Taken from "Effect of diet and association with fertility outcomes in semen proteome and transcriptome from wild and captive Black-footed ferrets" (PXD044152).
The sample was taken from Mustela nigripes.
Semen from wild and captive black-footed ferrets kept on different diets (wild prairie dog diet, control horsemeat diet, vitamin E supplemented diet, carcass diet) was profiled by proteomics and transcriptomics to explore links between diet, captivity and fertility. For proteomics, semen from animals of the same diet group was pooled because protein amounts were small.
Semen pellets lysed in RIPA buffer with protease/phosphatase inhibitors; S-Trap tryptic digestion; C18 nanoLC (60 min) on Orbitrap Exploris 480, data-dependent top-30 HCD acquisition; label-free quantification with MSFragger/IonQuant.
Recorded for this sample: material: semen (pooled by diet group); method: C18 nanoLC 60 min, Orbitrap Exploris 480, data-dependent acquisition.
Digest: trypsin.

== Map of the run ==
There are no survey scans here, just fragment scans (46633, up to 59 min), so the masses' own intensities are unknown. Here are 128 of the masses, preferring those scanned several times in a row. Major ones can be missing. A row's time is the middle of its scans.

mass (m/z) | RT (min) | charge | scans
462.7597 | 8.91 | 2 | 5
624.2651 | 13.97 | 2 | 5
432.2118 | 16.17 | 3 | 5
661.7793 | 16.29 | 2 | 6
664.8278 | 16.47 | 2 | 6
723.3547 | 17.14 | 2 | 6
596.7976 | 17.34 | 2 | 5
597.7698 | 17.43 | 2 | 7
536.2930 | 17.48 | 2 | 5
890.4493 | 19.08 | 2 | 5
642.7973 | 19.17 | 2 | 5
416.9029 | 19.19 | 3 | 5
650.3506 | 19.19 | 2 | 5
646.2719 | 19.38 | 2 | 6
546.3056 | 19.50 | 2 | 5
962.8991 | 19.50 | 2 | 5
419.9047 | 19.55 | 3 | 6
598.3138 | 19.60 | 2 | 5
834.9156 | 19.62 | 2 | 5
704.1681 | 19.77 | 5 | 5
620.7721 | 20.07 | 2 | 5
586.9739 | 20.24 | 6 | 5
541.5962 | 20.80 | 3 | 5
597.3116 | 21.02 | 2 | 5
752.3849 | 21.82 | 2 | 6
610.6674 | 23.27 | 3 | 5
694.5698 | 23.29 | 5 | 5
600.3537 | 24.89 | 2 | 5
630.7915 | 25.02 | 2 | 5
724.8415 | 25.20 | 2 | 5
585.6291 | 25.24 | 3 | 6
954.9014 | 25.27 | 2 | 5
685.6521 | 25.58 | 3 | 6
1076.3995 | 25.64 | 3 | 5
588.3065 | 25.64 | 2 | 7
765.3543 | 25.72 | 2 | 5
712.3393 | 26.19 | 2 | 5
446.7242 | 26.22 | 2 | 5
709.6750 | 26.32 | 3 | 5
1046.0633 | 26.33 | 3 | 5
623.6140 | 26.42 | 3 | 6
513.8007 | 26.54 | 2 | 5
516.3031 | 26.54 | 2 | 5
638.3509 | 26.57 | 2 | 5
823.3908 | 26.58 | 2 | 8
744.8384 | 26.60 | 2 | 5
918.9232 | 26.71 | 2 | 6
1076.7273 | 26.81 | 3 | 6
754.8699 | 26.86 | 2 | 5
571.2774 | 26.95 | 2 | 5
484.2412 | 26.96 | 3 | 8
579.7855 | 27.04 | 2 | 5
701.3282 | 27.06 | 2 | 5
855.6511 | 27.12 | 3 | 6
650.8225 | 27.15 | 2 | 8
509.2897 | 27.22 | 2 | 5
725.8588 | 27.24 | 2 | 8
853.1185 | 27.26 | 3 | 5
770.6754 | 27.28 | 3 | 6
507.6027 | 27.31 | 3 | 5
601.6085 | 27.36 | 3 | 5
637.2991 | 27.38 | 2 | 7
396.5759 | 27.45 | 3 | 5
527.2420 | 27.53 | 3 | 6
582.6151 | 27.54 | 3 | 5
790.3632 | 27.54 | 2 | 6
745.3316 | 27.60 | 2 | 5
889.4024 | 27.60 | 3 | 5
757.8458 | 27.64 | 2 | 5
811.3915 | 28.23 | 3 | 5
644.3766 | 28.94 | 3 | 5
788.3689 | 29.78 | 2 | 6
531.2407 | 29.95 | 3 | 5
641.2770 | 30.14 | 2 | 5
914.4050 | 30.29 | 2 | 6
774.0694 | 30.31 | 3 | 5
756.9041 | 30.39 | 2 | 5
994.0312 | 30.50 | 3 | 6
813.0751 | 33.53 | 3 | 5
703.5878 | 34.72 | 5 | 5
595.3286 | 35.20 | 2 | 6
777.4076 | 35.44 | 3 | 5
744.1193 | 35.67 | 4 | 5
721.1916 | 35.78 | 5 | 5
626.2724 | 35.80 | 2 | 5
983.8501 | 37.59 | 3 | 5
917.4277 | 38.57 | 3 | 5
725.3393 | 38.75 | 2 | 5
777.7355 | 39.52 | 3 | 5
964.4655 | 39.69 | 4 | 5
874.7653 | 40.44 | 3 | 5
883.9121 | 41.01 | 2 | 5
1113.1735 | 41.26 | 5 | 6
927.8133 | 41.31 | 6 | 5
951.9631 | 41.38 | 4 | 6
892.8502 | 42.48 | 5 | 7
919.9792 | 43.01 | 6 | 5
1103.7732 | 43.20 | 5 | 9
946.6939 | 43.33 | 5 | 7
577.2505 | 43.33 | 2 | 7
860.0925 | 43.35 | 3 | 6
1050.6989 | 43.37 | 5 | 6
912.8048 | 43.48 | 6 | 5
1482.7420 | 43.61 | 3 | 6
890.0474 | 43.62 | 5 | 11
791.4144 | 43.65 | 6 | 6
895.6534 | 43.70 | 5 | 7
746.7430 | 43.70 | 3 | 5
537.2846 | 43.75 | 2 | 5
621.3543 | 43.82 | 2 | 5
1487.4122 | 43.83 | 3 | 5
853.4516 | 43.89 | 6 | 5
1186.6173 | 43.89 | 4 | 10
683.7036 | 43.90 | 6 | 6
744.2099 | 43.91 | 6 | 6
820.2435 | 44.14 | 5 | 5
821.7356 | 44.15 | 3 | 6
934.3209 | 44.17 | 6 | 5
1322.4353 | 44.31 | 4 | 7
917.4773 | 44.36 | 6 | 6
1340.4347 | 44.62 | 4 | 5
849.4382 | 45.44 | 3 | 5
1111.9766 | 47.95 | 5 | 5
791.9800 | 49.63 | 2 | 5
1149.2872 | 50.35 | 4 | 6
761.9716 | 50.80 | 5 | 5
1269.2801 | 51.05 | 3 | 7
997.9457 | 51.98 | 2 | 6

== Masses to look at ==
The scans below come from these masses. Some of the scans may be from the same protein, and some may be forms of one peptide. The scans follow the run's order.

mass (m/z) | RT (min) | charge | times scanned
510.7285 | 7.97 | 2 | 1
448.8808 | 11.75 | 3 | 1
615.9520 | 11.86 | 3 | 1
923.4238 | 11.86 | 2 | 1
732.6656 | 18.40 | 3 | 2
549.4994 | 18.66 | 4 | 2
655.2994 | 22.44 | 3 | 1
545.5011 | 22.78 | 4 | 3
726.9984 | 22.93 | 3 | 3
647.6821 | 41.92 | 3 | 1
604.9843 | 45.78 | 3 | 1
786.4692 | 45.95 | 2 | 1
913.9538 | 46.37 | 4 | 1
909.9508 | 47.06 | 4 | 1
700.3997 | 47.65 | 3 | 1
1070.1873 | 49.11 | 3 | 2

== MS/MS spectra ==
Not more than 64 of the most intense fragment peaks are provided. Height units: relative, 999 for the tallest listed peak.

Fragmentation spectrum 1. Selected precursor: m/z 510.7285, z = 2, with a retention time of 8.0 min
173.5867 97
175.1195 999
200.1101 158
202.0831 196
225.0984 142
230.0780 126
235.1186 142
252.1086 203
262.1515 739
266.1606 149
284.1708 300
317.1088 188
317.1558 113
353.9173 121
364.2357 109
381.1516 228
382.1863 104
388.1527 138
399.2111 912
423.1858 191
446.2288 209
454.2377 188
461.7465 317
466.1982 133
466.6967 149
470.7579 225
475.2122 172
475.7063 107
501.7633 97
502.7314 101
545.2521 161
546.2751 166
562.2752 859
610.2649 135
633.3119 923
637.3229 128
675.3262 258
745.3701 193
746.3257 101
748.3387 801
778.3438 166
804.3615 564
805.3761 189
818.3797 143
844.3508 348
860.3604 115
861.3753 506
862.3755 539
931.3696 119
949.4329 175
Candidate sequences:
1. ASNDAYHSR [0.99]
Fragment annotation:
173.5867 97 n/a
175.1195 999 y1
200.1101 158 n/a
202.0831 196 int SN
225.0984 142 int HS
230.0780 126 int ND
235.1186 142 n/a
252.1086 203 n/a
262.1515 739 y2
266.1606 149 n/a
284.1708 300 n/a
317.1088 188 int SND
317.1558 113 y5++
353.9173 121 n/a
364.2357 109 n/a
381.1516 228 n/a
382.1863 104 y3-NH3
388.1527 138 n/a
399.2111 912 y3
423.1858 191 y7-NH3++
446.2288 209 n/a
454.2377 188 n/a
461.7465 317 n/a
466.1982 133 n/a
466.6967 149 y8-NH3++
470.7579 225 n/a
475.2122 172 y8++
475.7063 107 n/a
501.7633 97 n/a
502.7314 101 n/a
545.2521 161 y4-NH3
546.2751 166 n/a
562.2752 859 y4
610.2649 135 n/a
633.3119 923 y5
637.3229 128 n/a
675.3262 258 n/a
745.3701 193 n/a
746.3257 101 n/a
748.3387 801 y6
778.3438 166 n/a
804.3615 564 n/a
805.3761 189 n/a
818.3797 143 n/a
844.3508 348 n/a
860.3604 115 n/a
861.3753 506 n/a
862.3755 539 y7
931.3696 119 n/a
949.4329 175 n/a

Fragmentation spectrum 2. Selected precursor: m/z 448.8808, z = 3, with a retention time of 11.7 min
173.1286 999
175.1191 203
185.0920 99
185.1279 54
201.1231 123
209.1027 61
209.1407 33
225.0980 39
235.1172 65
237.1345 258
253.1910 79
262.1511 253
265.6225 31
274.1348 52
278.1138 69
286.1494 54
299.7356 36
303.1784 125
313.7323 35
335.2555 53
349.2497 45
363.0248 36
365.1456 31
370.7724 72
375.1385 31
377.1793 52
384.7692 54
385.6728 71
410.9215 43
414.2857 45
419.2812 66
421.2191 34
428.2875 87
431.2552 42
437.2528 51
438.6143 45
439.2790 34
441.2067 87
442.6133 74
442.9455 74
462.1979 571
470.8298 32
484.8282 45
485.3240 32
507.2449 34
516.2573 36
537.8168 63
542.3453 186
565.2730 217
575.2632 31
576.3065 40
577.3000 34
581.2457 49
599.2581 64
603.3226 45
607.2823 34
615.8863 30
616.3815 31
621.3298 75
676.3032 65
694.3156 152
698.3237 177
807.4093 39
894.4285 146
Candidate sequences:
1. NQAHSLEDFQR [0.99]
Fragment annotation:
173.1286 999 n/a
175.1191 203 y1
185.0920 99 n/a
185.1279 54 n/a
201.1231 123 n/a
209.1027 61 n/a
209.1407 33 n/a
225.0980 39 b2-H2O
235.1172 65 n/a
237.1345 258 n/a
253.1910 79 n/a
262.1511 253 n/a
265.6225 31 n/a
274.1348 52 y4-H2O++
278.1138 69 n/a
286.1494 54 a3
299.7356 36 n/a
303.1784 125 y2
313.7323 35 n/a
335.2555 53 n/a
349.2497 45 n/a
363.0248 36 n/a
365.1456 31 n/a
370.7724 72 n/a
375.1385 31 n/a
377.1793 52 n/a
384.7692 54 n/a
385.6728 71 n/a
410.9215 43 n/a
414.2857 45 n/a
419.2812 66 n/a
421.2191 34 n/a
428.2875 87 n/a
431.2552 42 n/a
437.2528 51 n/a
438.6143 45 n/a
439.2790 34 n/a
441.2067 87 n/a
442.6133 74 n/a
442.9455 74 n/a
462.1979 571 n/a
470.8298 32 n/a
484.8282 45 n/a
485.3240 32 n/a
507.2449 34 y8-H2O++
516.2573 36 n/a
537.8168 63 n/a
542.3453 186 n/a
565.2730 217 y4
575.2632 31 n/a
576.3065 40 n/a
577.3000 34 n/a
581.2457 49 n/a
599.2581 64 n/a
603.3226 45 n/a
607.2823 34 y10-NH3++
615.8863 30 n/a
616.3815 31 n/a
621.3298 75 n/a
676.3032 65 y5-H2O
694.3156 152 y5
698.3237 177 n/a
807.4093 39 y6
894.4285 146 y7

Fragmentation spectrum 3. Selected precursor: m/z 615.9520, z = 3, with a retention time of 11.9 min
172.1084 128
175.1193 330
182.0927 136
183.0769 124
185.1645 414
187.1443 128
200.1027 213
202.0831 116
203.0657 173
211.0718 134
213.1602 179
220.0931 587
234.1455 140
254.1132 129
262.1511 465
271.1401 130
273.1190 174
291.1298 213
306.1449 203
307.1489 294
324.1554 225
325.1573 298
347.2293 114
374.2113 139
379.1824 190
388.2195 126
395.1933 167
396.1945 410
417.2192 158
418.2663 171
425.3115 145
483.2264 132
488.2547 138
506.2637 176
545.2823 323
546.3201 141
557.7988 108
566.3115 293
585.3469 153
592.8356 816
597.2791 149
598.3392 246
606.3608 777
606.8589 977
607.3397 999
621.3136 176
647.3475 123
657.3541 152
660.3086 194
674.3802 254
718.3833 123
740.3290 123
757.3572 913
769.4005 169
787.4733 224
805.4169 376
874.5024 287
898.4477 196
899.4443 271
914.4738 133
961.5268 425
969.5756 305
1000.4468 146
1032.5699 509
Candidate sequences:
1. LVASEMSQNEPDQGGQR [0.90]
Fragment annotation:
172.1084 128 n/a
175.1193 330 y1
182.0927 136 n/a
183.0769 124 n/a
185.1645 414 a2
187.1443 128 n/a
200.1027 213 n/a
202.0831 116 n/a
203.0657 173 n/a
211.0718 134 n/a
213.1602 179 b2
220.0931 587 n/a
234.1455 140 n/a
254.1132 129 n/a
262.1511 465 n/a
271.1401 130 n/a
273.1190 174 n/a
291.1298 213 n/a
306.1449 203 n/a
307.1489 294 n/a
324.1554 225 n/a
325.1573 298 n/a
347.2293 114 n/a
374.2113 139 n/a
379.1824 190 y7++
388.2195 126 n/a
395.1933 167 n/a
396.1945 410 n/a
417.2192 158 y4
418.2663 171 n/a
425.3115 145 n/a
483.2264 132 n/a
488.2547 138 n/a
506.2637 176 n/a
545.2823 323 y5
546.3201 141 n/a
557.7988 108 n/a
566.3115 293 n/a
585.3469 153 n/a
592.8356 816 n/a
597.2791 149 n/a
598.3392 246 n/a
606.3608 777 n/a
606.8589 977 n/a
607.3397 999 n/a
621.3136 176 n/a
647.3475 123 n/a
657.3541 152 n/a
660.3086 194 y6
674.3802 254 n/a
718.3833 123 n/a
740.3290 123 y7-NH3
757.3572 913 y7
769.4005 169 n/a
787.4733 224 n/a
805.4169 376 n/a
874.5024 287 n/a
898.4477 196 n/a
899.4443 271 n/a
914.4738 133 n/a
961.5268 425 n/a
969.5756 305 n/a
1000.4468 146 y9
1032.5699 509 n/a
Likely also present: QAASSLQQASLK [z=2] - b2 200.10, b3 271.14, y3 347.23, y4 418.27, y6 674.38, y7 787.47, y8 874.50, y9 961.53, y10 1032.57

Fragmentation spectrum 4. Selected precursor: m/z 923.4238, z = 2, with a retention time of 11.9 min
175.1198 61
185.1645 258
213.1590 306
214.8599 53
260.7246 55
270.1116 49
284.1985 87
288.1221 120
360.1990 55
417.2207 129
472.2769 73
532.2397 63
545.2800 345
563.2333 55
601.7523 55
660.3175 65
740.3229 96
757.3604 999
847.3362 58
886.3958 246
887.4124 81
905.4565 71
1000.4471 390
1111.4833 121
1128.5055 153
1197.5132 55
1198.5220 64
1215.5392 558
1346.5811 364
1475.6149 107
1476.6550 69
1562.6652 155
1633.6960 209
The same neutral mass as scan 3, in a different charge state and at about the same time. Shared peaks include scan 3's b2, y1, y4, y5, y6, y7 and y9.
Candidate sequences:
1. LVASEMSQNEPDQGGQR [0.99]
Fragment annotation:
175.1198 61 y1
185.1645 258 a2
213.1590 306 b2
214.8599 53 n/a
260.7246 55 n/a
270.1116 49 int ASE-H2O
284.1985 87 b3
288.1221 120 int ASE
360.1990 55 y3
417.2207 129 y4
472.2769 73 n/a
532.2397 63 n/a
545.2800 345 y5
563.2333 55 n/a
601.7523 55 n/a
660.3175 65 y6
740.3229 96 y7-NH3
757.3604 999 y7
847.3362 58 n/a
886.3958 246 y8
887.4124 81 n/a
905.4565 71 n/a
1000.4471 390 y9
1111.4833 121 y10-NH3
1128.5055 153 y10
1197.5132 55 y11-H2O
1198.5220 64 y11-NH3
1215.5392 558 y11
1346.5811 364 y12
1475.6149 107 y13
1476.6550 69 n/a
1562.6652 155 y14
1633.6960 209 y15

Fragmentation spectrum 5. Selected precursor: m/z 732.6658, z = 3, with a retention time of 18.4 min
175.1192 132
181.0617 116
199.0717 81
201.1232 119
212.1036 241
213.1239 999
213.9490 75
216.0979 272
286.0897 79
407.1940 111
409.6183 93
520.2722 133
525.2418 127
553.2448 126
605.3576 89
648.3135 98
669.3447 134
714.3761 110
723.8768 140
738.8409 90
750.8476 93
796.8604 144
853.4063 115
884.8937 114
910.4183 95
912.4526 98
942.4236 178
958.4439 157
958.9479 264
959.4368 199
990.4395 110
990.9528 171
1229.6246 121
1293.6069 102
Candidate sequences:
1. SQPNLDSC[+57.0215]PFHDQPHLM[+15.9949]R as its M+1 isotope [0.90]
Fragment annotation:
175.1192 132 y1
181.0617 116 n/a
199.0717 81 b2-NH3
201.1232 119 n/a
212.1036 241 n/a
213.1239 999 n/a
213.9490 75 n/a
216.0979 272 b2
286.0897 79 n/a
407.1940 111 n/a
409.6183 93 n/a
520.2722 133 n/a
525.2418 127 y8++
553.2448 126 n/a
605.3576 89 n/a
648.3135 98 n/a
669.3447 134 y5
714.3761 110 n/a
723.8768 140 n/a
738.8409 90 n/a
750.8476 93 n/a
796.8604 144 n/a
853.4063 115 n/a
884.8937 114 y14++
910.4183 95 n/a
912.4526 98 y7
942.4236 178 n/a
958.4439 157 y16-CH4SO++
958.9479 264 y16-CH4SO++ isotope
959.4368 199 n/a
990.4395 110 y16++
990.9528 171 n/a
1229.6246 121 n/a
1293.6069 102 y10

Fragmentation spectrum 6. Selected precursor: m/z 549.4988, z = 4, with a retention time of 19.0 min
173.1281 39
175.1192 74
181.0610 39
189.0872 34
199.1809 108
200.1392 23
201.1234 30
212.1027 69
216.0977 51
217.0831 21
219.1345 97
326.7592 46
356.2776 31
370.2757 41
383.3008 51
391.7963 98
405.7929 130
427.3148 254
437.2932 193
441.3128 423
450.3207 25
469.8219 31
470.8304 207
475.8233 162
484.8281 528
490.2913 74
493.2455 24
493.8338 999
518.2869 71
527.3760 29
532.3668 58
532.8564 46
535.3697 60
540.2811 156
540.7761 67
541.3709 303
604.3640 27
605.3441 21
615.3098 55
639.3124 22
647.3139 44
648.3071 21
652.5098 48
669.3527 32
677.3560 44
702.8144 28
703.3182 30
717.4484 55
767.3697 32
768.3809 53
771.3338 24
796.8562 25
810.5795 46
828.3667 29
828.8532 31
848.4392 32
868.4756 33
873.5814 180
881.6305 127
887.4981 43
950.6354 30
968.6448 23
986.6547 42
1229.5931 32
Candidate sequences:
1. SQPNLDSC[+57.0215]PFHDQPHLM[+15.9949]R [0.90]
Fragment annotation:
173.1281 39 n/a
175.1192 74 y1
181.0610 39 n/a
189.0872 34 n/a
199.1809 108 n/a
200.1392 23 n/a
201.1234 30 n/a
212.1027 69 n/a
216.0977 51 b2
217.0831 21 n/a
219.1345 97 n/a
326.7592 46 n/a
356.2776 31 n/a
370.2757 41 n/a
383.3008 51 n/a
391.7963 98 n/a
405.7929 130 n/a
427.3148 254 n/a
437.2932 193 n/a
441.3128 423 n/a
450.3207 25 n/a
469.8219 31 n/a
470.8304 207 n/a
475.8233 162 n/a
484.8281 528 n/a
490.2913 74 n/a
493.2455 24 n/a
493.8338 999 n/a
518.2869 71 n/a
527.3760 29 n/a
532.3668 58 n/a
532.8564 46 n/a
535.3697 60 n/a
540.2811 156 b5
540.7761 67 n/a
541.3709 303 n/a
604.3640 27 n/a
605.3441 21 n/a
615.3098 55 n/a
639.3124 22 n/a
647.3139 44 y10++
648.3071 21 n/a
652.5098 48 n/a
669.3527 32 y5
677.3560 44 n/a
702.8144 28 n/a
703.3182 30 y17+++
717.4484 55 n/a
767.3697 32 n/a
768.3809 53 n/a
771.3338 24 n/a
796.8562 25 n/a
810.5795 46 n/a
828.3667 29 y13++
828.8532 31 n/a
848.4392 32 y7-CH4SO
868.4756 33 n/a
873.5814 180 n/a
881.6305 127 n/a
887.4981 43 n/a
950.6354 30 n/a
968.6448 23 n/a
986.6547 42 n/a
1229.5931 32 n/a

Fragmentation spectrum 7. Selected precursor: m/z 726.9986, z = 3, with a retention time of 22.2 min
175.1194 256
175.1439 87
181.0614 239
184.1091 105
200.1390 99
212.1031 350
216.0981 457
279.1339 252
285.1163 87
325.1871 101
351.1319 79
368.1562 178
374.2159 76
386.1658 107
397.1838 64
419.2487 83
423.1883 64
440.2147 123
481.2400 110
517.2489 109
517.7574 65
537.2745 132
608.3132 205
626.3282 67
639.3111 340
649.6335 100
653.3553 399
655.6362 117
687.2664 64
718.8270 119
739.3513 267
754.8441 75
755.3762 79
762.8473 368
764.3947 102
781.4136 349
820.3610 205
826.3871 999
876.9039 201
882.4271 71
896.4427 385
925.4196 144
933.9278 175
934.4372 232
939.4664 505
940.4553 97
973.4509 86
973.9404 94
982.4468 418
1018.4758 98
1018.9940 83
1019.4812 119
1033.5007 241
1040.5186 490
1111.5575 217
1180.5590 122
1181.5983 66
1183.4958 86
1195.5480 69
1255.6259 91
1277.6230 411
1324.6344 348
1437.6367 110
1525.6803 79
Compared with scan 6, the neutral mass is about 15.99 Da lighter. Shared peaks include that scan's b2 and y1. Shifted by that mass, divided by the ion's charge: scan 6's y5 to 653.36, y10++ to 639.31, y13++ to 820.36.
Candidate sequences:
1. SQPNLDSC[+57.0215]PFHDQPHLMR [0.99]
Fragment annotation:
175.1194 256 y1
175.1439 87 n/a
181.0614 239 n/a
184.1091 105 int PN-CO
200.1390 99 n/a
212.1031 350 int PN
216.0981 457 b2
279.1339 252 n/a
285.1163 87 n/a
325.1871 101 int PNL
351.1319 79 n/a
368.1562 178 n/a
374.2159 76 n/a
386.1658 107 n/a
397.1838 64 n/a
419.2487 83 y3
423.1883 64 n/a
440.2147 123 y7-NH3++
481.2400 110 n/a
517.2489 109 y8++
517.7574 65 n/a
537.2745 132 n/a
608.3132 205 n/a
626.3282 67 n/a
639.3111 340 y10++
649.6335 100 n/a
653.3553 399 y5
655.6362 117 n/a
687.2664 64 n/a
718.8270 119 n/a
739.3513 267 n/a
754.8441 75 n/a
755.3762 79 n/a
762.8473 368 y12++
764.3947 102 y6-NH3
781.4136 349 y6
820.3610 205 y13++
826.3871 999 n/a
876.9039 201 y14++
882.4271 71 n/a
896.4427 385 y7
925.4196 144 y15-NH3++
933.9278 175 y15++
934.4372 232 y15++ isotope
939.4664 505 n/a
940.4553 97 n/a
973.4509 86 y16-H2O++
973.9404 94 y16-NH3++
982.4468 418 y16++
1018.4758 98 n/a
1018.9940 83 n/a
1019.4812 119 n/a
1033.5007 241 y8
1040.5186 490 n/a
1111.5575 217 n/a
1180.5590 122 y9
1181.5983 66 n/a
1183.4958 86 n/a
1195.5480 69 n/a
1255.6259 91 n/a
1277.6230 411 y10
1324.6344 348 n/a
1437.6367 110 n/a
1525.6803 79 n/a
Likely also present: AGAGSATLSMAYAGAR [z=2] - y4 374.22, y5 537.27, y6 608.31, y7 739.35, y8 826.39, y9 939.47, y10 1040.52, y11 1111.56

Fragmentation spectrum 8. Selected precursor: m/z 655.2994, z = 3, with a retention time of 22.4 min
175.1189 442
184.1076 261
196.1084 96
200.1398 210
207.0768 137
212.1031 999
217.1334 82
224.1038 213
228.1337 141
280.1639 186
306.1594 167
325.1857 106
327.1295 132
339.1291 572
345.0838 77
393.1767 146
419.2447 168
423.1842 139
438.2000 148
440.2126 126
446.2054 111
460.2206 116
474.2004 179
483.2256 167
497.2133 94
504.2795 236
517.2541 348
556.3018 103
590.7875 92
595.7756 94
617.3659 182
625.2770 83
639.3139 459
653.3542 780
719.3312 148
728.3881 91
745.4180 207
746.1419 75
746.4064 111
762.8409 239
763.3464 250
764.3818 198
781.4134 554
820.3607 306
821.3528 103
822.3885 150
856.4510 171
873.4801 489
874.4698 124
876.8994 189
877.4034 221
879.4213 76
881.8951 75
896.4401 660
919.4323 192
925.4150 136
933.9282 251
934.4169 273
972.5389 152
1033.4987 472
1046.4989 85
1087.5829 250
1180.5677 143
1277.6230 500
Relative to scan 7, this peptide measures about 215.10 Da lighter. Shared peaks include scan 7's y8++, y9, y10, y10++, y12++, y13++, y14++ and y15++.
Candidate sequences:
1. PNLDSC[+57.0215]PFHDQPHLMR [0.99]
Fragment annotation:
175.1189 442 y1
184.1076 261 a2
196.1084 96 n/a
200.1398 210 int NL-CO
207.0768 137 n/a
212.1031 999 b2
217.1334 82 n/a
224.1038 213 n/a
228.1337 141 int NL
280.1639 186 n/a
306.1594 167 y2
325.1857 106 b3
327.1295 132 n/a
339.1291 572 n/a
345.0838 77 n/a
393.1767 146 n/a
419.2447 168 y3
423.1842 139 b4-NH3
438.2000 148 n/a
440.2126 126 b4
446.2054 111 n/a
460.2206 116 n/a
474.2004 179 n/a
483.2256 167 n/a
497.2133 94 int PFHD
504.2795 236 n/a
517.2541 348 y8++
556.3018 103 y4
590.7875 92 y9++
595.7756 94 n/a
617.3659 182 n/a
625.2770 83 int PFHDQ
639.3139 459 y10++
653.3542 780 y5
719.3312 148 y11++
728.3881 91 n/a
745.4180 207 n/a
746.1419 75 n/a
746.4064 111 n/a
762.8409 239 y12++
763.3464 250 y12++ isotope
764.3818 198 y6-NH3
781.4134 554 y6
820.3607 306 y13++
821.3528 103 b14-NH3++
822.3885 150 n/a
856.4510 171 n/a
873.4801 489 n/a
874.4698 124 n/a
876.8994 189 y14++
877.4034 221 y14++ isotope
879.4213 76 y7-NH3
881.8951 75 n/a
896.4401 660 y7
919.4323 192 n/a
925.4150 136 y15-NH3++
933.9282 251 y15++
934.4169 273 n/a
972.5389 152 n/a
1033.4987 472 y8
1046.4989 85 n/a
1087.5829 250 n/a
1180.5677 143 y9
1277.6230 500 y10

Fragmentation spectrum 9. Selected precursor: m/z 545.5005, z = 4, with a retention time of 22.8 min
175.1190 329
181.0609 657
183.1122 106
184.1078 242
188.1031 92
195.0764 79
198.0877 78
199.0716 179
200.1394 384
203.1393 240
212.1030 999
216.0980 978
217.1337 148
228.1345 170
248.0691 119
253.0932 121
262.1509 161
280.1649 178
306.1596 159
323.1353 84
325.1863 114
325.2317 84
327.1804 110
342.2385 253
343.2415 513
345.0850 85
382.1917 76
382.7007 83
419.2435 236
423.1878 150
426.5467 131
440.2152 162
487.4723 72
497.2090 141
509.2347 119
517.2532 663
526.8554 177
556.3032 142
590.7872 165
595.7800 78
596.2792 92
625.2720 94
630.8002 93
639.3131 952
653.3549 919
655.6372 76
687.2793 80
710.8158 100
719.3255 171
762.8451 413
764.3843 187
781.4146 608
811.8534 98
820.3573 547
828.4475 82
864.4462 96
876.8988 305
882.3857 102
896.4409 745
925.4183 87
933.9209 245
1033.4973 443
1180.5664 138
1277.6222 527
The same neutral mass as scan 7, at another charge. The peaks in common include scan 7's y8++, y9, y10, y10++, y12++, y13++, y14++ and y15++.
Candidate sequences:
1. SQPNLDSC[+57.0215]PFHDQPHLMR [0.99]
Fragment annotation:
175.1190 329 y1
181.0609 657 n/a
183.1122 106 n/a
184.1078 242 int PN-CO
188.1031 92 a2
195.0764 79 n/a
198.0877 78 b2-H2O
199.0716 179 b2-NH3
200.1394 384 int NL-CO
203.1393 240 n/a
212.1030 999 int PN
216.0980 978 b2
217.1337 148 n/a
228.1345 170 int NL
248.0691 119 int SC[+57.0215]
253.0932 121 int HD
262.1509 161 n/a
280.1649 178 n/a
306.1596 159 y2
323.1353 84 n/a
325.1863 114 int PNL
325.2317 84 n/a
327.1804 110 y5++
342.2385 253 n/a
343.2415 513 n/a
345.0850 85 n/a
382.1917 76 int HLM
382.7007 83 y6-NH3++
419.2435 236 y3
423.1878 150 n/a
426.5467 131 y10+++
440.2152 162 y7-NH3++
487.4723 72 n/a
497.2090 141 n/a
509.2347 119 n/a
517.2532 663 y8++
526.8554 177 n/a
556.3032 142 y4
590.7872 165 y9++
595.7800 78 n/a
596.2792 92 n/a
625.2720 94 int PFHDQ
630.8002 93 y10-NH3++
639.3131 952 y10++
653.3549 919 y5
655.6372 76 n/a
687.2793 80 int PNLDSC[+57.0215]
710.8158 100 y11-NH3++
719.3255 171 y11++
762.8451 413 y12++
764.3843 187 y6-NH3
781.4146 608 y6
811.8534 98 n/a
820.3573 547 y13++
828.4475 82 n/a
864.4462 96 n/a
876.8988 305 y14++
882.3857 102 n/a
896.4409 745 y7
925.4183 87 n/a
933.9209 245 y15++
1033.4973 443 y8
1180.5664 138 y9
1277.6222 527 y10

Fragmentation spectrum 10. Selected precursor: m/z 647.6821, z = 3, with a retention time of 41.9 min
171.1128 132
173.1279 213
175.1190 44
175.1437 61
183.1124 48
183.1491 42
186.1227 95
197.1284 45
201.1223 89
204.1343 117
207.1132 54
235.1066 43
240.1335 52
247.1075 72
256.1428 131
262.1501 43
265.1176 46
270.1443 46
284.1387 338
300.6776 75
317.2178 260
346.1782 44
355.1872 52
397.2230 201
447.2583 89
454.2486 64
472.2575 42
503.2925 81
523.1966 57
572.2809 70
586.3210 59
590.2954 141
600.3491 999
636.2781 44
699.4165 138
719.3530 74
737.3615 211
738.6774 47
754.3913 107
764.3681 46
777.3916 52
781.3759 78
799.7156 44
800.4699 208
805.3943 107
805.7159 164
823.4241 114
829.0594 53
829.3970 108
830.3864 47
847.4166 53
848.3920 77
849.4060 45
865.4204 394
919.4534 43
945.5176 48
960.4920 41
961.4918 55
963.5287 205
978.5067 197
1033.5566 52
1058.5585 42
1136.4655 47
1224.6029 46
Candidate sequences:
1. KTLC[+57.0215]SFQIYTVPWLGK [0.99]
Fragment annotation:
171.1128 132 int LG
173.1279 213 int TV-CO
175.1190 44 n/a
175.1437 61 n/a
183.1124 48 int TV-H2O
183.1491 42 n/a
186.1227 95 y2-H2O
197.1284 45 int VP
201.1223 89 int TV
204.1343 117 y2
207.1132 54 int SF-CO
235.1066 43 int SF
240.1335 52 n/a
247.1075 72 int YT-H2O
256.1428 131 int PW-CO
262.1501 43 n/a
265.1176 46 int YT
270.1443 46 n/a
284.1387 338 int PW
300.6776 75 y5++
317.2178 260 y3
346.1782 44 n/a
355.1872 52 n/a
397.2230 201 int PWL
447.2583 89 n/a
454.2486 64 n/a
472.2575 42 n/a
503.2925 81 y4
523.1966 57 int C[+57.0215]SFQ
572.2809 70 b5-H2O
586.3210 59 n/a
590.2954 141 b5
600.3491 999 y5
636.2781 44 n/a
699.4165 138 y6
719.3530 74 b6-H2O
737.3615 211 b6
738.6774 47 n/a
754.3913 107 n/a
764.3681 46 n/a
777.3916 52 n/a
781.3759 78 n/a
799.7156 44 n/a
800.4699 208 y7
805.3943 107 n/a
805.7159 164 n/a
823.4241 114 n/a
829.0594 53 n/a
829.3970 108 n/a
830.3864 47 n/a
847.4166 53 b7-H2O
848.3920 77 b7-NH3
849.4060 45 n/a
865.4204 394 b7
919.4534 43 n/a
945.5176 48 y8-H2O
960.4920 41 b8-H2O
961.4918 55 n/a
963.5287 205 y8
978.5067 197 b8
1033.5566 52 n/a
1058.5585 42 n/a
1136.4655 47 n/a
1224.6029 46 b10-H2O

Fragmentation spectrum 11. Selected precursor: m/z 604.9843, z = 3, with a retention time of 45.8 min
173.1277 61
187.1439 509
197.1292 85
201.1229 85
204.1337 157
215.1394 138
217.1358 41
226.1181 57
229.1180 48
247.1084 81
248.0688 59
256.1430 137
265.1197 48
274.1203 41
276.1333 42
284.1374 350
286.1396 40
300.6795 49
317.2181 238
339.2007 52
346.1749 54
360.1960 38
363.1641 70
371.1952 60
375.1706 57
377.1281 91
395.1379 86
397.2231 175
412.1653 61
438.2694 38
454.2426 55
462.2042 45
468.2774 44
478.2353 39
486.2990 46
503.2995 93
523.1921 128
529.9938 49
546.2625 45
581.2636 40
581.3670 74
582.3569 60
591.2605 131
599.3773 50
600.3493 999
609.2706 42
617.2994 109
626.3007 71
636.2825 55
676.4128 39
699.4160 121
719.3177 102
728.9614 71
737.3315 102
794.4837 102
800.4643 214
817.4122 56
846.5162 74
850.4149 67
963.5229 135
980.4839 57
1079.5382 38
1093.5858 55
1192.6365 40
Against scan 10, this peptide measures about 128.09 Da lighter. Recurring here: that scan's y2, y3, y4, y5, y5++, y6, y7 and y8. Shifted by that mass: scan 10's b5 to 462.20 (b4 here), b6 to 609.27 (b5 here), b7 to 737.33 (b6 here), b8 to 850.41 (b7 here).
Candidate sequences:
1. TLC[+57.0215]SFQIYTVPWLGK [0.99]
Fragment annotation:
173.1277 61 int TV-CO
187.1439 509 a2
197.1292 85 b2-H2O
201.1229 85 int TV
204.1337 157 y2
215.1394 138 b2
217.1358 41 n/a
226.1181 57 n/a
229.1180 48 n/a
247.1084 81 int YT-H2O
248.0688 59 int C[+57.0215]S
256.1430 137 int PW-CO
265.1197 48 int YT
274.1203 41 int LC[+57.0215]
276.1333 42 int FQ
284.1374 350 int PW
286.1396 40 n/a
300.6795 49 y5++
317.2181 238 y3
339.2007 52 n/a
346.1749 54 n/a
360.1960 38 n/a
363.1641 70 int SFQ
371.1952 60 n/a
375.1706 57 b3
377.1281 91 int C[+57.0215]SF-H2O
395.1379 86 int C[+57.0215]SF
397.2231 175 int PWL
412.1653 61 n/a
438.2694 38 n/a
454.2426 55 int PWLG
462.2042 45 b4
468.2774 44 n/a
478.2353 39 n/a
486.2990 46 n/a
503.2995 93 y4
523.1921 128 n/a
529.9938 49 n/a
546.2625 45 n/a
581.2636 40 n/a
581.3670 74 n/a
582.3569 60 n/a
591.2605 131 b5-H2O
599.3773 50 n/a
600.3493 999 y5
609.2706 42 b5
617.2994 109 n/a
626.3007 71 n/a
636.2825 55 n/a
676.4128 39 n/a
699.4160 121 y6
719.3177 102 b6-H2O
728.9614 71 n/a
737.3315 102 b6
794.4837 102 n/a
800.4643 214 y7
817.4122 56 n/a
846.5162 74 n/a
850.4149 67 b7
963.5229 135 y8
980.4839 57 n/a
1079.5382 38 n/a
1093.5858 55 n/a
1192.6365 40 n/a

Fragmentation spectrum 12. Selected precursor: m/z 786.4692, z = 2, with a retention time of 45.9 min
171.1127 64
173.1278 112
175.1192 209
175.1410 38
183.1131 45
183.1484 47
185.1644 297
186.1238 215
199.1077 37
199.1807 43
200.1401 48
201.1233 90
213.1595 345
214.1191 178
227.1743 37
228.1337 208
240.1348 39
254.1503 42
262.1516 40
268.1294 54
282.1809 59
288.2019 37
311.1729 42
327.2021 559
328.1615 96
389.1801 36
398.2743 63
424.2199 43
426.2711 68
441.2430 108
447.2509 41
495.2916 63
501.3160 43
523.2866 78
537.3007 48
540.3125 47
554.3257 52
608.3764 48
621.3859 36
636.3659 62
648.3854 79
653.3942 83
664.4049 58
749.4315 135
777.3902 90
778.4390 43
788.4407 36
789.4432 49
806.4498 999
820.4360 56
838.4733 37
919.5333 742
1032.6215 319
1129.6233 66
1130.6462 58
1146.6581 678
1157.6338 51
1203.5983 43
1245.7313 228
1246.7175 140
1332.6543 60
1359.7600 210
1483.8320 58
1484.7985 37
Candidate sequences:
1. VLNVNLLGTFNVIR [0.99]
Fragment annotation:
171.1127 64 int LG
173.1278 112 n/a
175.1192 209 y1
175.1410 38 n/a
183.1131 45 n/a
183.1484 47 n/a
185.1644 297 a2
186.1238 215 int NV-CO
199.1077 37 n/a
199.1807 43 int LL-CO
200.1401 48 int LN-CO
201.1233 90 n/a
213.1595 345 b2
214.1191 178 int NV
227.1743 37 int LL
228.1337 208 int LN
240.1348 39 n/a
254.1503 42 n/a
262.1516 40 n/a
268.1294 54 n/a
282.1809 59 n/a
288.2019 37 y2
311.1729 42 n/a
327.2021 559 b3
328.1615 96 int NVN
389.1801 36 n/a
398.2743 63 a4
424.2199 43 n/a
426.2711 68 b4
441.2430 108 int LNVN
447.2509 41 n/a
495.2916 63 n/a
501.3160 43 y4
523.2866 78 b5-NH3
537.3007 48 n/a
540.3125 47 b5
554.3257 52 n/a
608.3764 48 n/a
621.3859 36 n/a
636.3659 62 b6-NH3
648.3854 79 y5
653.3942 83 b6
664.4049 58 n/a
749.4315 135 y6
777.3902 90 n/a
778.4390 43 n/a
788.4407 36 y7-H2O
789.4432 49 n/a
806.4498 999 y7
820.4360 56 n/a
838.4733 37 n/a
919.5333 742 y8
1032.6215 319 y9
1129.6233 66 y10-NH3
1130.6462 58 n/a
1146.6581 678 y10
1157.6338 51 n/a
1203.5983 43 n/a
1245.7313 228 y11
1246.7175 140 n/a
1332.6543 60 n/a
1359.7600 210 y12
1483.8320 58 n/a
1484.7985 37 n/a

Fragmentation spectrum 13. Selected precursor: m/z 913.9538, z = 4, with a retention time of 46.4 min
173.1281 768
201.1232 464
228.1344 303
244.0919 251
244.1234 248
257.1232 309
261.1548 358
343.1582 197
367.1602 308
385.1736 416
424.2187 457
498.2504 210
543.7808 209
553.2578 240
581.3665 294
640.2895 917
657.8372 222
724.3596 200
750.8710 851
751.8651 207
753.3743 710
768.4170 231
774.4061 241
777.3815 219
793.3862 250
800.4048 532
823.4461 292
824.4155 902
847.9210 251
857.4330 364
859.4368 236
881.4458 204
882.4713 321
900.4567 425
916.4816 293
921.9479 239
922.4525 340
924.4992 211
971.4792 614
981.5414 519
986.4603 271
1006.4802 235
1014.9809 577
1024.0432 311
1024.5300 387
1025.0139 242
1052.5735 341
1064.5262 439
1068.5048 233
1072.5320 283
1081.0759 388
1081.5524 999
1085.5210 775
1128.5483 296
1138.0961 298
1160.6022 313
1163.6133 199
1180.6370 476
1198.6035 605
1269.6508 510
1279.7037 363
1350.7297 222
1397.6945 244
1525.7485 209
Candidate sequences:
1. KN[+0.9840]GKSPM[+15.9949]VGGLLDADVNEEGVQQALNFALSEYNK [0.90]
Fragment annotation:
173.1281 768 int LS-CO
201.1232 464 int LS
228.1344 303 int VQ
244.0919 251 int NE
244.1234 248 n/a
257.1232 309 int QQ
261.1548 358 y2
343.1582 197 int VNE
367.1602 308 n/a
385.1736 416 n/a
424.2187 457 y3
498.2504 210 n/a
543.7808 209 b11++
553.2578 240 y4
581.3665 294 n/a
640.2895 917 y5
657.8372 222 b13++
724.3596 200 n/a
750.8710 851 b15++
751.8651 207 n/a
753.3743 710 y6
768.4170 231 n/a
774.4061 241 n/a
777.3815 219 n/a
793.3862 250 n/a
800.4048 532 b16++
823.4461 292 n/a
824.4155 902 y7
847.9210 251 n/a
857.4330 364 b17++
859.4368 236 b8
881.4458 204 n/a
882.4713 321 n/a
900.4567 425 n/a
916.4816 293 n/a
921.9479 239 b18++
922.4525 340 b18++ isotope
924.4992 211 n/a
971.4792 614 y8
981.5414 519 n/a
986.4603 271 b19++
1006.4802 235 b20-NH3++
1014.9809 577 b20++
1024.0432 311 n/a
1024.5300 387 n/a
1025.0139 242 n/a
1052.5735 341 n/a
1064.5262 439 b21++
1068.5048 233 y9-NH3
1072.5320 283 n/a
1081.0759 388 n/a
1081.5524 999 n/a
1085.5210 775 y9
1128.5483 296 b22++
1138.0961 298 n/a
1160.6022 313 n/a
1163.6133 199 n/a
1180.6370 476 n/a
1198.6035 605 y10
1269.6508 510 y11
1279.7037 363 n/a
1350.7297 222 n/a
1397.6945 244 y12
1525.7485 209 y13

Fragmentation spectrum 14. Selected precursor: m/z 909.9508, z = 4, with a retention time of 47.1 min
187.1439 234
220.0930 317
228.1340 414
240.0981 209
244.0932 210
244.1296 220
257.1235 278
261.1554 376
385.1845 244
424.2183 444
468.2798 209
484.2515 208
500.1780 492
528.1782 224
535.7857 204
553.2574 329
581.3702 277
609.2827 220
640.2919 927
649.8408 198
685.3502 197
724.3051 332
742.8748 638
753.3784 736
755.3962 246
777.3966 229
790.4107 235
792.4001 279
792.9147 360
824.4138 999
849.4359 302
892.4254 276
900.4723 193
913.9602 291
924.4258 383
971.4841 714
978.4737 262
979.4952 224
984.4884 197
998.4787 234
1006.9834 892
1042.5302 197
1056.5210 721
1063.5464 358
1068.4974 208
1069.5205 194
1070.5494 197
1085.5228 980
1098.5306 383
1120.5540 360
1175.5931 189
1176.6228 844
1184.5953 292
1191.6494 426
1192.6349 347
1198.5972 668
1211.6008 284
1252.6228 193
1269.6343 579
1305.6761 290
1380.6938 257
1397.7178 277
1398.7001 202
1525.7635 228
Compared with scan 13, this peptide measures about 16.01 Da lighter. Recurring here: scan 13's y6, y7, y8, y9, y10, y11, y12 and y13. Moved by the same mass, divided by the ion's charge: that scan's b11++ to 535.79, b13++ to 649.84, b15++ to 742.87, b16++ to 792.40, b17++ to 849.44.
Candidate sequences:
1. KN[+0.9840]GKSPMVGGLLDADVNEEGVQQALNFALSEYNK [0.80]
2. other [0.20]
Fragment annotation:
187.1439 234 n/a
220.0930 317 n/a
228.1340 414 int VQ
240.0981 209 n/a
244.0932 210 int NE
244.1296 220 b2
257.1235 278 int QQ
261.1554 376 y2
385.1845 244 n/a
424.2183 444 y3
468.2798 209 n/a
484.2515 208 n/a
500.1780 492 n/a
528.1782 224 n/a
535.7857 204 b11++
553.2574 329 y4
581.3702 277 n/a
609.2827 220 n/a
640.2919 927 y5
649.8408 198 b13++
685.3502 197 b14++
724.3051 332 n/a
742.8748 638 b15++
753.3784 736 y6
755.3962 246 n/a
777.3966 229 n/a
790.4107 235 n/a
792.4001 279 b16++
792.9147 360 n/a
824.4138 999 y7
849.4359 302 b17++
892.4254 276 n/a
900.4723 193 b9
913.9602 291 b18++
924.4258 383 n/a
971.4841 714 y8
978.4737 262 b19++
979.4952 224 n/a
984.4884 197 n/a
998.4787 234 b20-NH3++
1006.9834 892 b20++
1042.5302 197 n/a
1056.5210 721 b21++
1063.5464 358 n/a
1068.4974 208 y9-NH3
1069.5205 194 n/a
1070.5494 197 b11
1085.5228 980 y9
1098.5306 383 n/a
1120.5540 360 b22++
1175.5931 189 n/a
1176.6228 844 n/a
1184.5953 292 n/a
1191.6494 426 n/a
1192.6349 347 n/a
1198.5972 668 y10
1211.6008 284 n/a
1252.6228 193 y11-NH3
1269.6343 579 y11
1305.6761 290 n/a
1380.6938 257 y12-NH3
1397.7178 277 y12
1398.7001 202 b27-NH3++
1525.7635 228 y13

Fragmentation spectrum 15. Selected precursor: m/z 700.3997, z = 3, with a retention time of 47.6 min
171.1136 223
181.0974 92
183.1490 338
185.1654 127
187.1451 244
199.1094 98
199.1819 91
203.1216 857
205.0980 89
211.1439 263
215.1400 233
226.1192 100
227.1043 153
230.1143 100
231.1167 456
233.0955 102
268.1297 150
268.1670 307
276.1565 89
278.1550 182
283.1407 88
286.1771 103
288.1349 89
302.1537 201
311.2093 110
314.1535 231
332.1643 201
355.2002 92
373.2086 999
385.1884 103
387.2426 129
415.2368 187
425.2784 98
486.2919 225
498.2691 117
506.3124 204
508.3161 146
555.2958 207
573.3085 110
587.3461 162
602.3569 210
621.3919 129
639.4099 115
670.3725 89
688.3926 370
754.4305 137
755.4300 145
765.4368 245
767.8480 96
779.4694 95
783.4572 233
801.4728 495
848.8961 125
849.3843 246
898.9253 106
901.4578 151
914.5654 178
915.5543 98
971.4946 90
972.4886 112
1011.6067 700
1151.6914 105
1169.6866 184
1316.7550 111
Candidate sequences:
1. VMTIAPGLFGTPLLTTLPEK [0.99]
Fragment annotation:
171.1136 223 int GL
181.0974 92 int TP-H2O
183.1490 338 int PL-CO
185.1654 127 n/a
187.1451 244 int TI-CO
199.1094 98 int TP
199.1819 91 n/a
203.1216 857 a2
205.0980 89 int FG
211.1439 263 int PL
215.1400 233 int TI
226.1192 100 int APG
227.1043 153 int PE
230.1143 100 n/a
231.1167 456 b2
233.0955 102 int MT
268.1297 150 n/a
268.1670 307 int PGL
276.1565 89 y2
278.1550 182 n/a
283.1407 88 n/a
286.1771 103 int TIA
288.1349 89 n/a
302.1537 201 n/a
311.2093 110 n/a
314.1535 231 b3-H2O
332.1643 201 b3
355.2002 92 y3-H2O
373.2086 999 y3
385.1884 103 n/a
387.2426 129 n/a
415.2368 187 int PGLF
425.2784 98 int TPLL
486.2919 225 y4
498.2691 117 b5-H2O
506.3124 204 y9++
508.3161 146 n/a
555.2958 207 n/a
573.3085 110 int PGLFGT
587.3461 162 y5
602.3569 210 n/a
621.3919 129 n/a
639.4099 115 int PLLTTL
670.3725 89 b7
688.3926 370 y6
754.4305 137 n/a
755.4300 145 n/a
765.4368 245 b8-H2O
767.8480 96 n/a
779.4694 95 n/a
783.4572 233 b8
801.4728 495 y7
848.8961 125 n/a
849.3843 246 n/a
898.9253 106 n/a
901.4578 151 n/a
914.5654 178 y8
915.5543 98 n/a
971.4946 90 n/a
972.4886 112 n/a
1011.6067 700 y9
1151.6914 105 y11-H2O
1169.6866 184 y11
1316.7550 111 y12

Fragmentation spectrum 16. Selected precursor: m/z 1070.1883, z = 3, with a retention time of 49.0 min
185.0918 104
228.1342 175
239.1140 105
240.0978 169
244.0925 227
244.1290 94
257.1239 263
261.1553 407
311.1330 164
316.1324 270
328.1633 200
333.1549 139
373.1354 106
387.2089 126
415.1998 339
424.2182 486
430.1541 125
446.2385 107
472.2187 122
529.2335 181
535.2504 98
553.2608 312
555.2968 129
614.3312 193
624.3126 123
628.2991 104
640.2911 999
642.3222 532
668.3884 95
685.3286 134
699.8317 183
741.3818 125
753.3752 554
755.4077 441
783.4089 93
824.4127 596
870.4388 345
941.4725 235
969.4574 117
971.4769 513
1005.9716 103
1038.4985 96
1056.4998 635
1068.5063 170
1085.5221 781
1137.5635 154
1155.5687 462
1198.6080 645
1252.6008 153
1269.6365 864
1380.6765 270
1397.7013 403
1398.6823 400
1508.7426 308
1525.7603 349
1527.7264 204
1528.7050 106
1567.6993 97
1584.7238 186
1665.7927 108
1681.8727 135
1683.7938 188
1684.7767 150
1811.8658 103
Relative to scan 13, this peptide measures about 444.24 Da lighter. Shared peaks include that scan's y5, y6, y7, y8, y9, y10, y12 and y13. Moved by the same mass: that scan's b8 to 415.20 (b4 here).
Candidate sequences:
1. SPMVGGLLDADVNEEGVQQALNFALSEYNK [0.99]
Fragment annotation:
185.0918 104 b2
228.1342 175 int VQ
239.1140 105 n/a
240.0978 169 n/a
244.0925 227 int NE
244.1290 94 y2-NH3
257.1239 263 int QQ
261.1553 407 y2
311.1330 164 n/a
316.1324 270 b3
328.1633 200 int QQA
333.1549 139 int NFA
373.1354 106 int NEE
387.2089 126 n/a
415.1998 339 b4
424.2182 486 y3
430.1541 125 int NEEG
446.2385 107 int ALNF
472.2187 122 b5
529.2335 181 n/a
535.2504 98 y4-H2O
553.2608 312 y4
555.2968 129 int PMVGGL
614.3312 193 a7
624.3126 123 b7-H2O
628.2991 104 n/a
640.2911 999 y5
642.3222 532 b7
668.3884 95 n/a
685.3286 134 n/a
699.8317 183 n/a
741.3818 125 n/a
753.3752 554 y6
755.4077 441 b8
783.4089 93 n/a
824.4127 596 y7
870.4388 345 b9
941.4725 235 b10
969.4574 117 n/a
971.4769 513 y8
1005.9716 103 n/a
1038.4985 96 b11-H2O
1056.4998 635 b11
1068.5063 170 y9-NH3
1085.5221 781 y9
1137.5635 154 b12-H2O
1155.5687 462 b12
1198.6080 645 y10
1252.6008 153 n/a
1269.6365 864 n/a
1380.6765 270 y12-NH3
1397.7013 403 y12
1398.6823 400 n/a
1508.7426 308 y13-NH3
1525.7603 349 y13
1527.7264 204 n/a
1528.7050 106 n/a
1567.6993 97 b16-NH3
1584.7238 186 b16
1665.7927 108 b17-H2O
1681.8727 135 n/a
1683.7938 188 b17
1684.7767 150 n/a
1811.8658 103 n/a

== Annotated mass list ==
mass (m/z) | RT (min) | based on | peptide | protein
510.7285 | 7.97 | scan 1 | ASNDAYHSR | CST3
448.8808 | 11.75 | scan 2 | NQAHSLEDFQR | HSD17B10
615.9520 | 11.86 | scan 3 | LVASEMSQNEPDQGGQR | HSD17B10
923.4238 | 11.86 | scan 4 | LVASEMSQNEPDQGGQR | HSD17B10
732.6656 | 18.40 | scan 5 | SQPNLDSC[+57.0215]PFHDQPHLM[+15.9949]R as its M+1 isotope | CST3
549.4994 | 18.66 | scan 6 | SQPNLDSC[+57.0215]PFHDQPHLM[+15.9949]R | CST3
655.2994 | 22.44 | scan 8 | PNLDSC[+57.0215]PFHDQPHLMR | CST3
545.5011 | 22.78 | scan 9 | SQPNLDSC[+57.0215]PFHDQPHLMR | CST3
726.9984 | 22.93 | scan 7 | SQPNLDSC[+57.0215]PFHDQPHLMR | CST3
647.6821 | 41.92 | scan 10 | KTLC[+57.0215]SFQIYTVPWLGK | CST3
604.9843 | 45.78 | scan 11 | TLC[+57.0215]SFQIYTVPWLGK | CST3
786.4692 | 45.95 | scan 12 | VLNVNLLGTFNVIR | HSD17B10
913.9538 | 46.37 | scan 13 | KN[+0.9840]GKSPM[+15.9949]VGGLLDADVNEEGVQQALNFALSEYNK | CST3
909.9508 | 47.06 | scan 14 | KN[+0.9840]GKSPMVGGLLDADVNEEGVQQALNFALSEYNK (uncertain) | CST3, if the peptide is right
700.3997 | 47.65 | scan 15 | VMTIAPGLFGTPLLTTLPEK | HSD17B10
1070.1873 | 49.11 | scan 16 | SPMVGGLLDADVNEEGVQQALNFALSEYNK | CST3

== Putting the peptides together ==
- Scans 1, 5, 6, 7, 8, 9, 10, 11, 13 and 16: 7 peptides of Cystatin-C (CST3, M3XPW3, Mustela putorius). These scans cover residues 32-74 and 105-138 of its 149 residues. Scan 14 may belong here too.
- Scans 2, 3, 4, 12 and 15: 4 peptides of 3-hydroxyacyl-CoA dehydrogenase type-2 (HSD17B10, M3YEC3, Mustela putorius). These scans cover residues 106-147 and 193-212 of its 261 residues.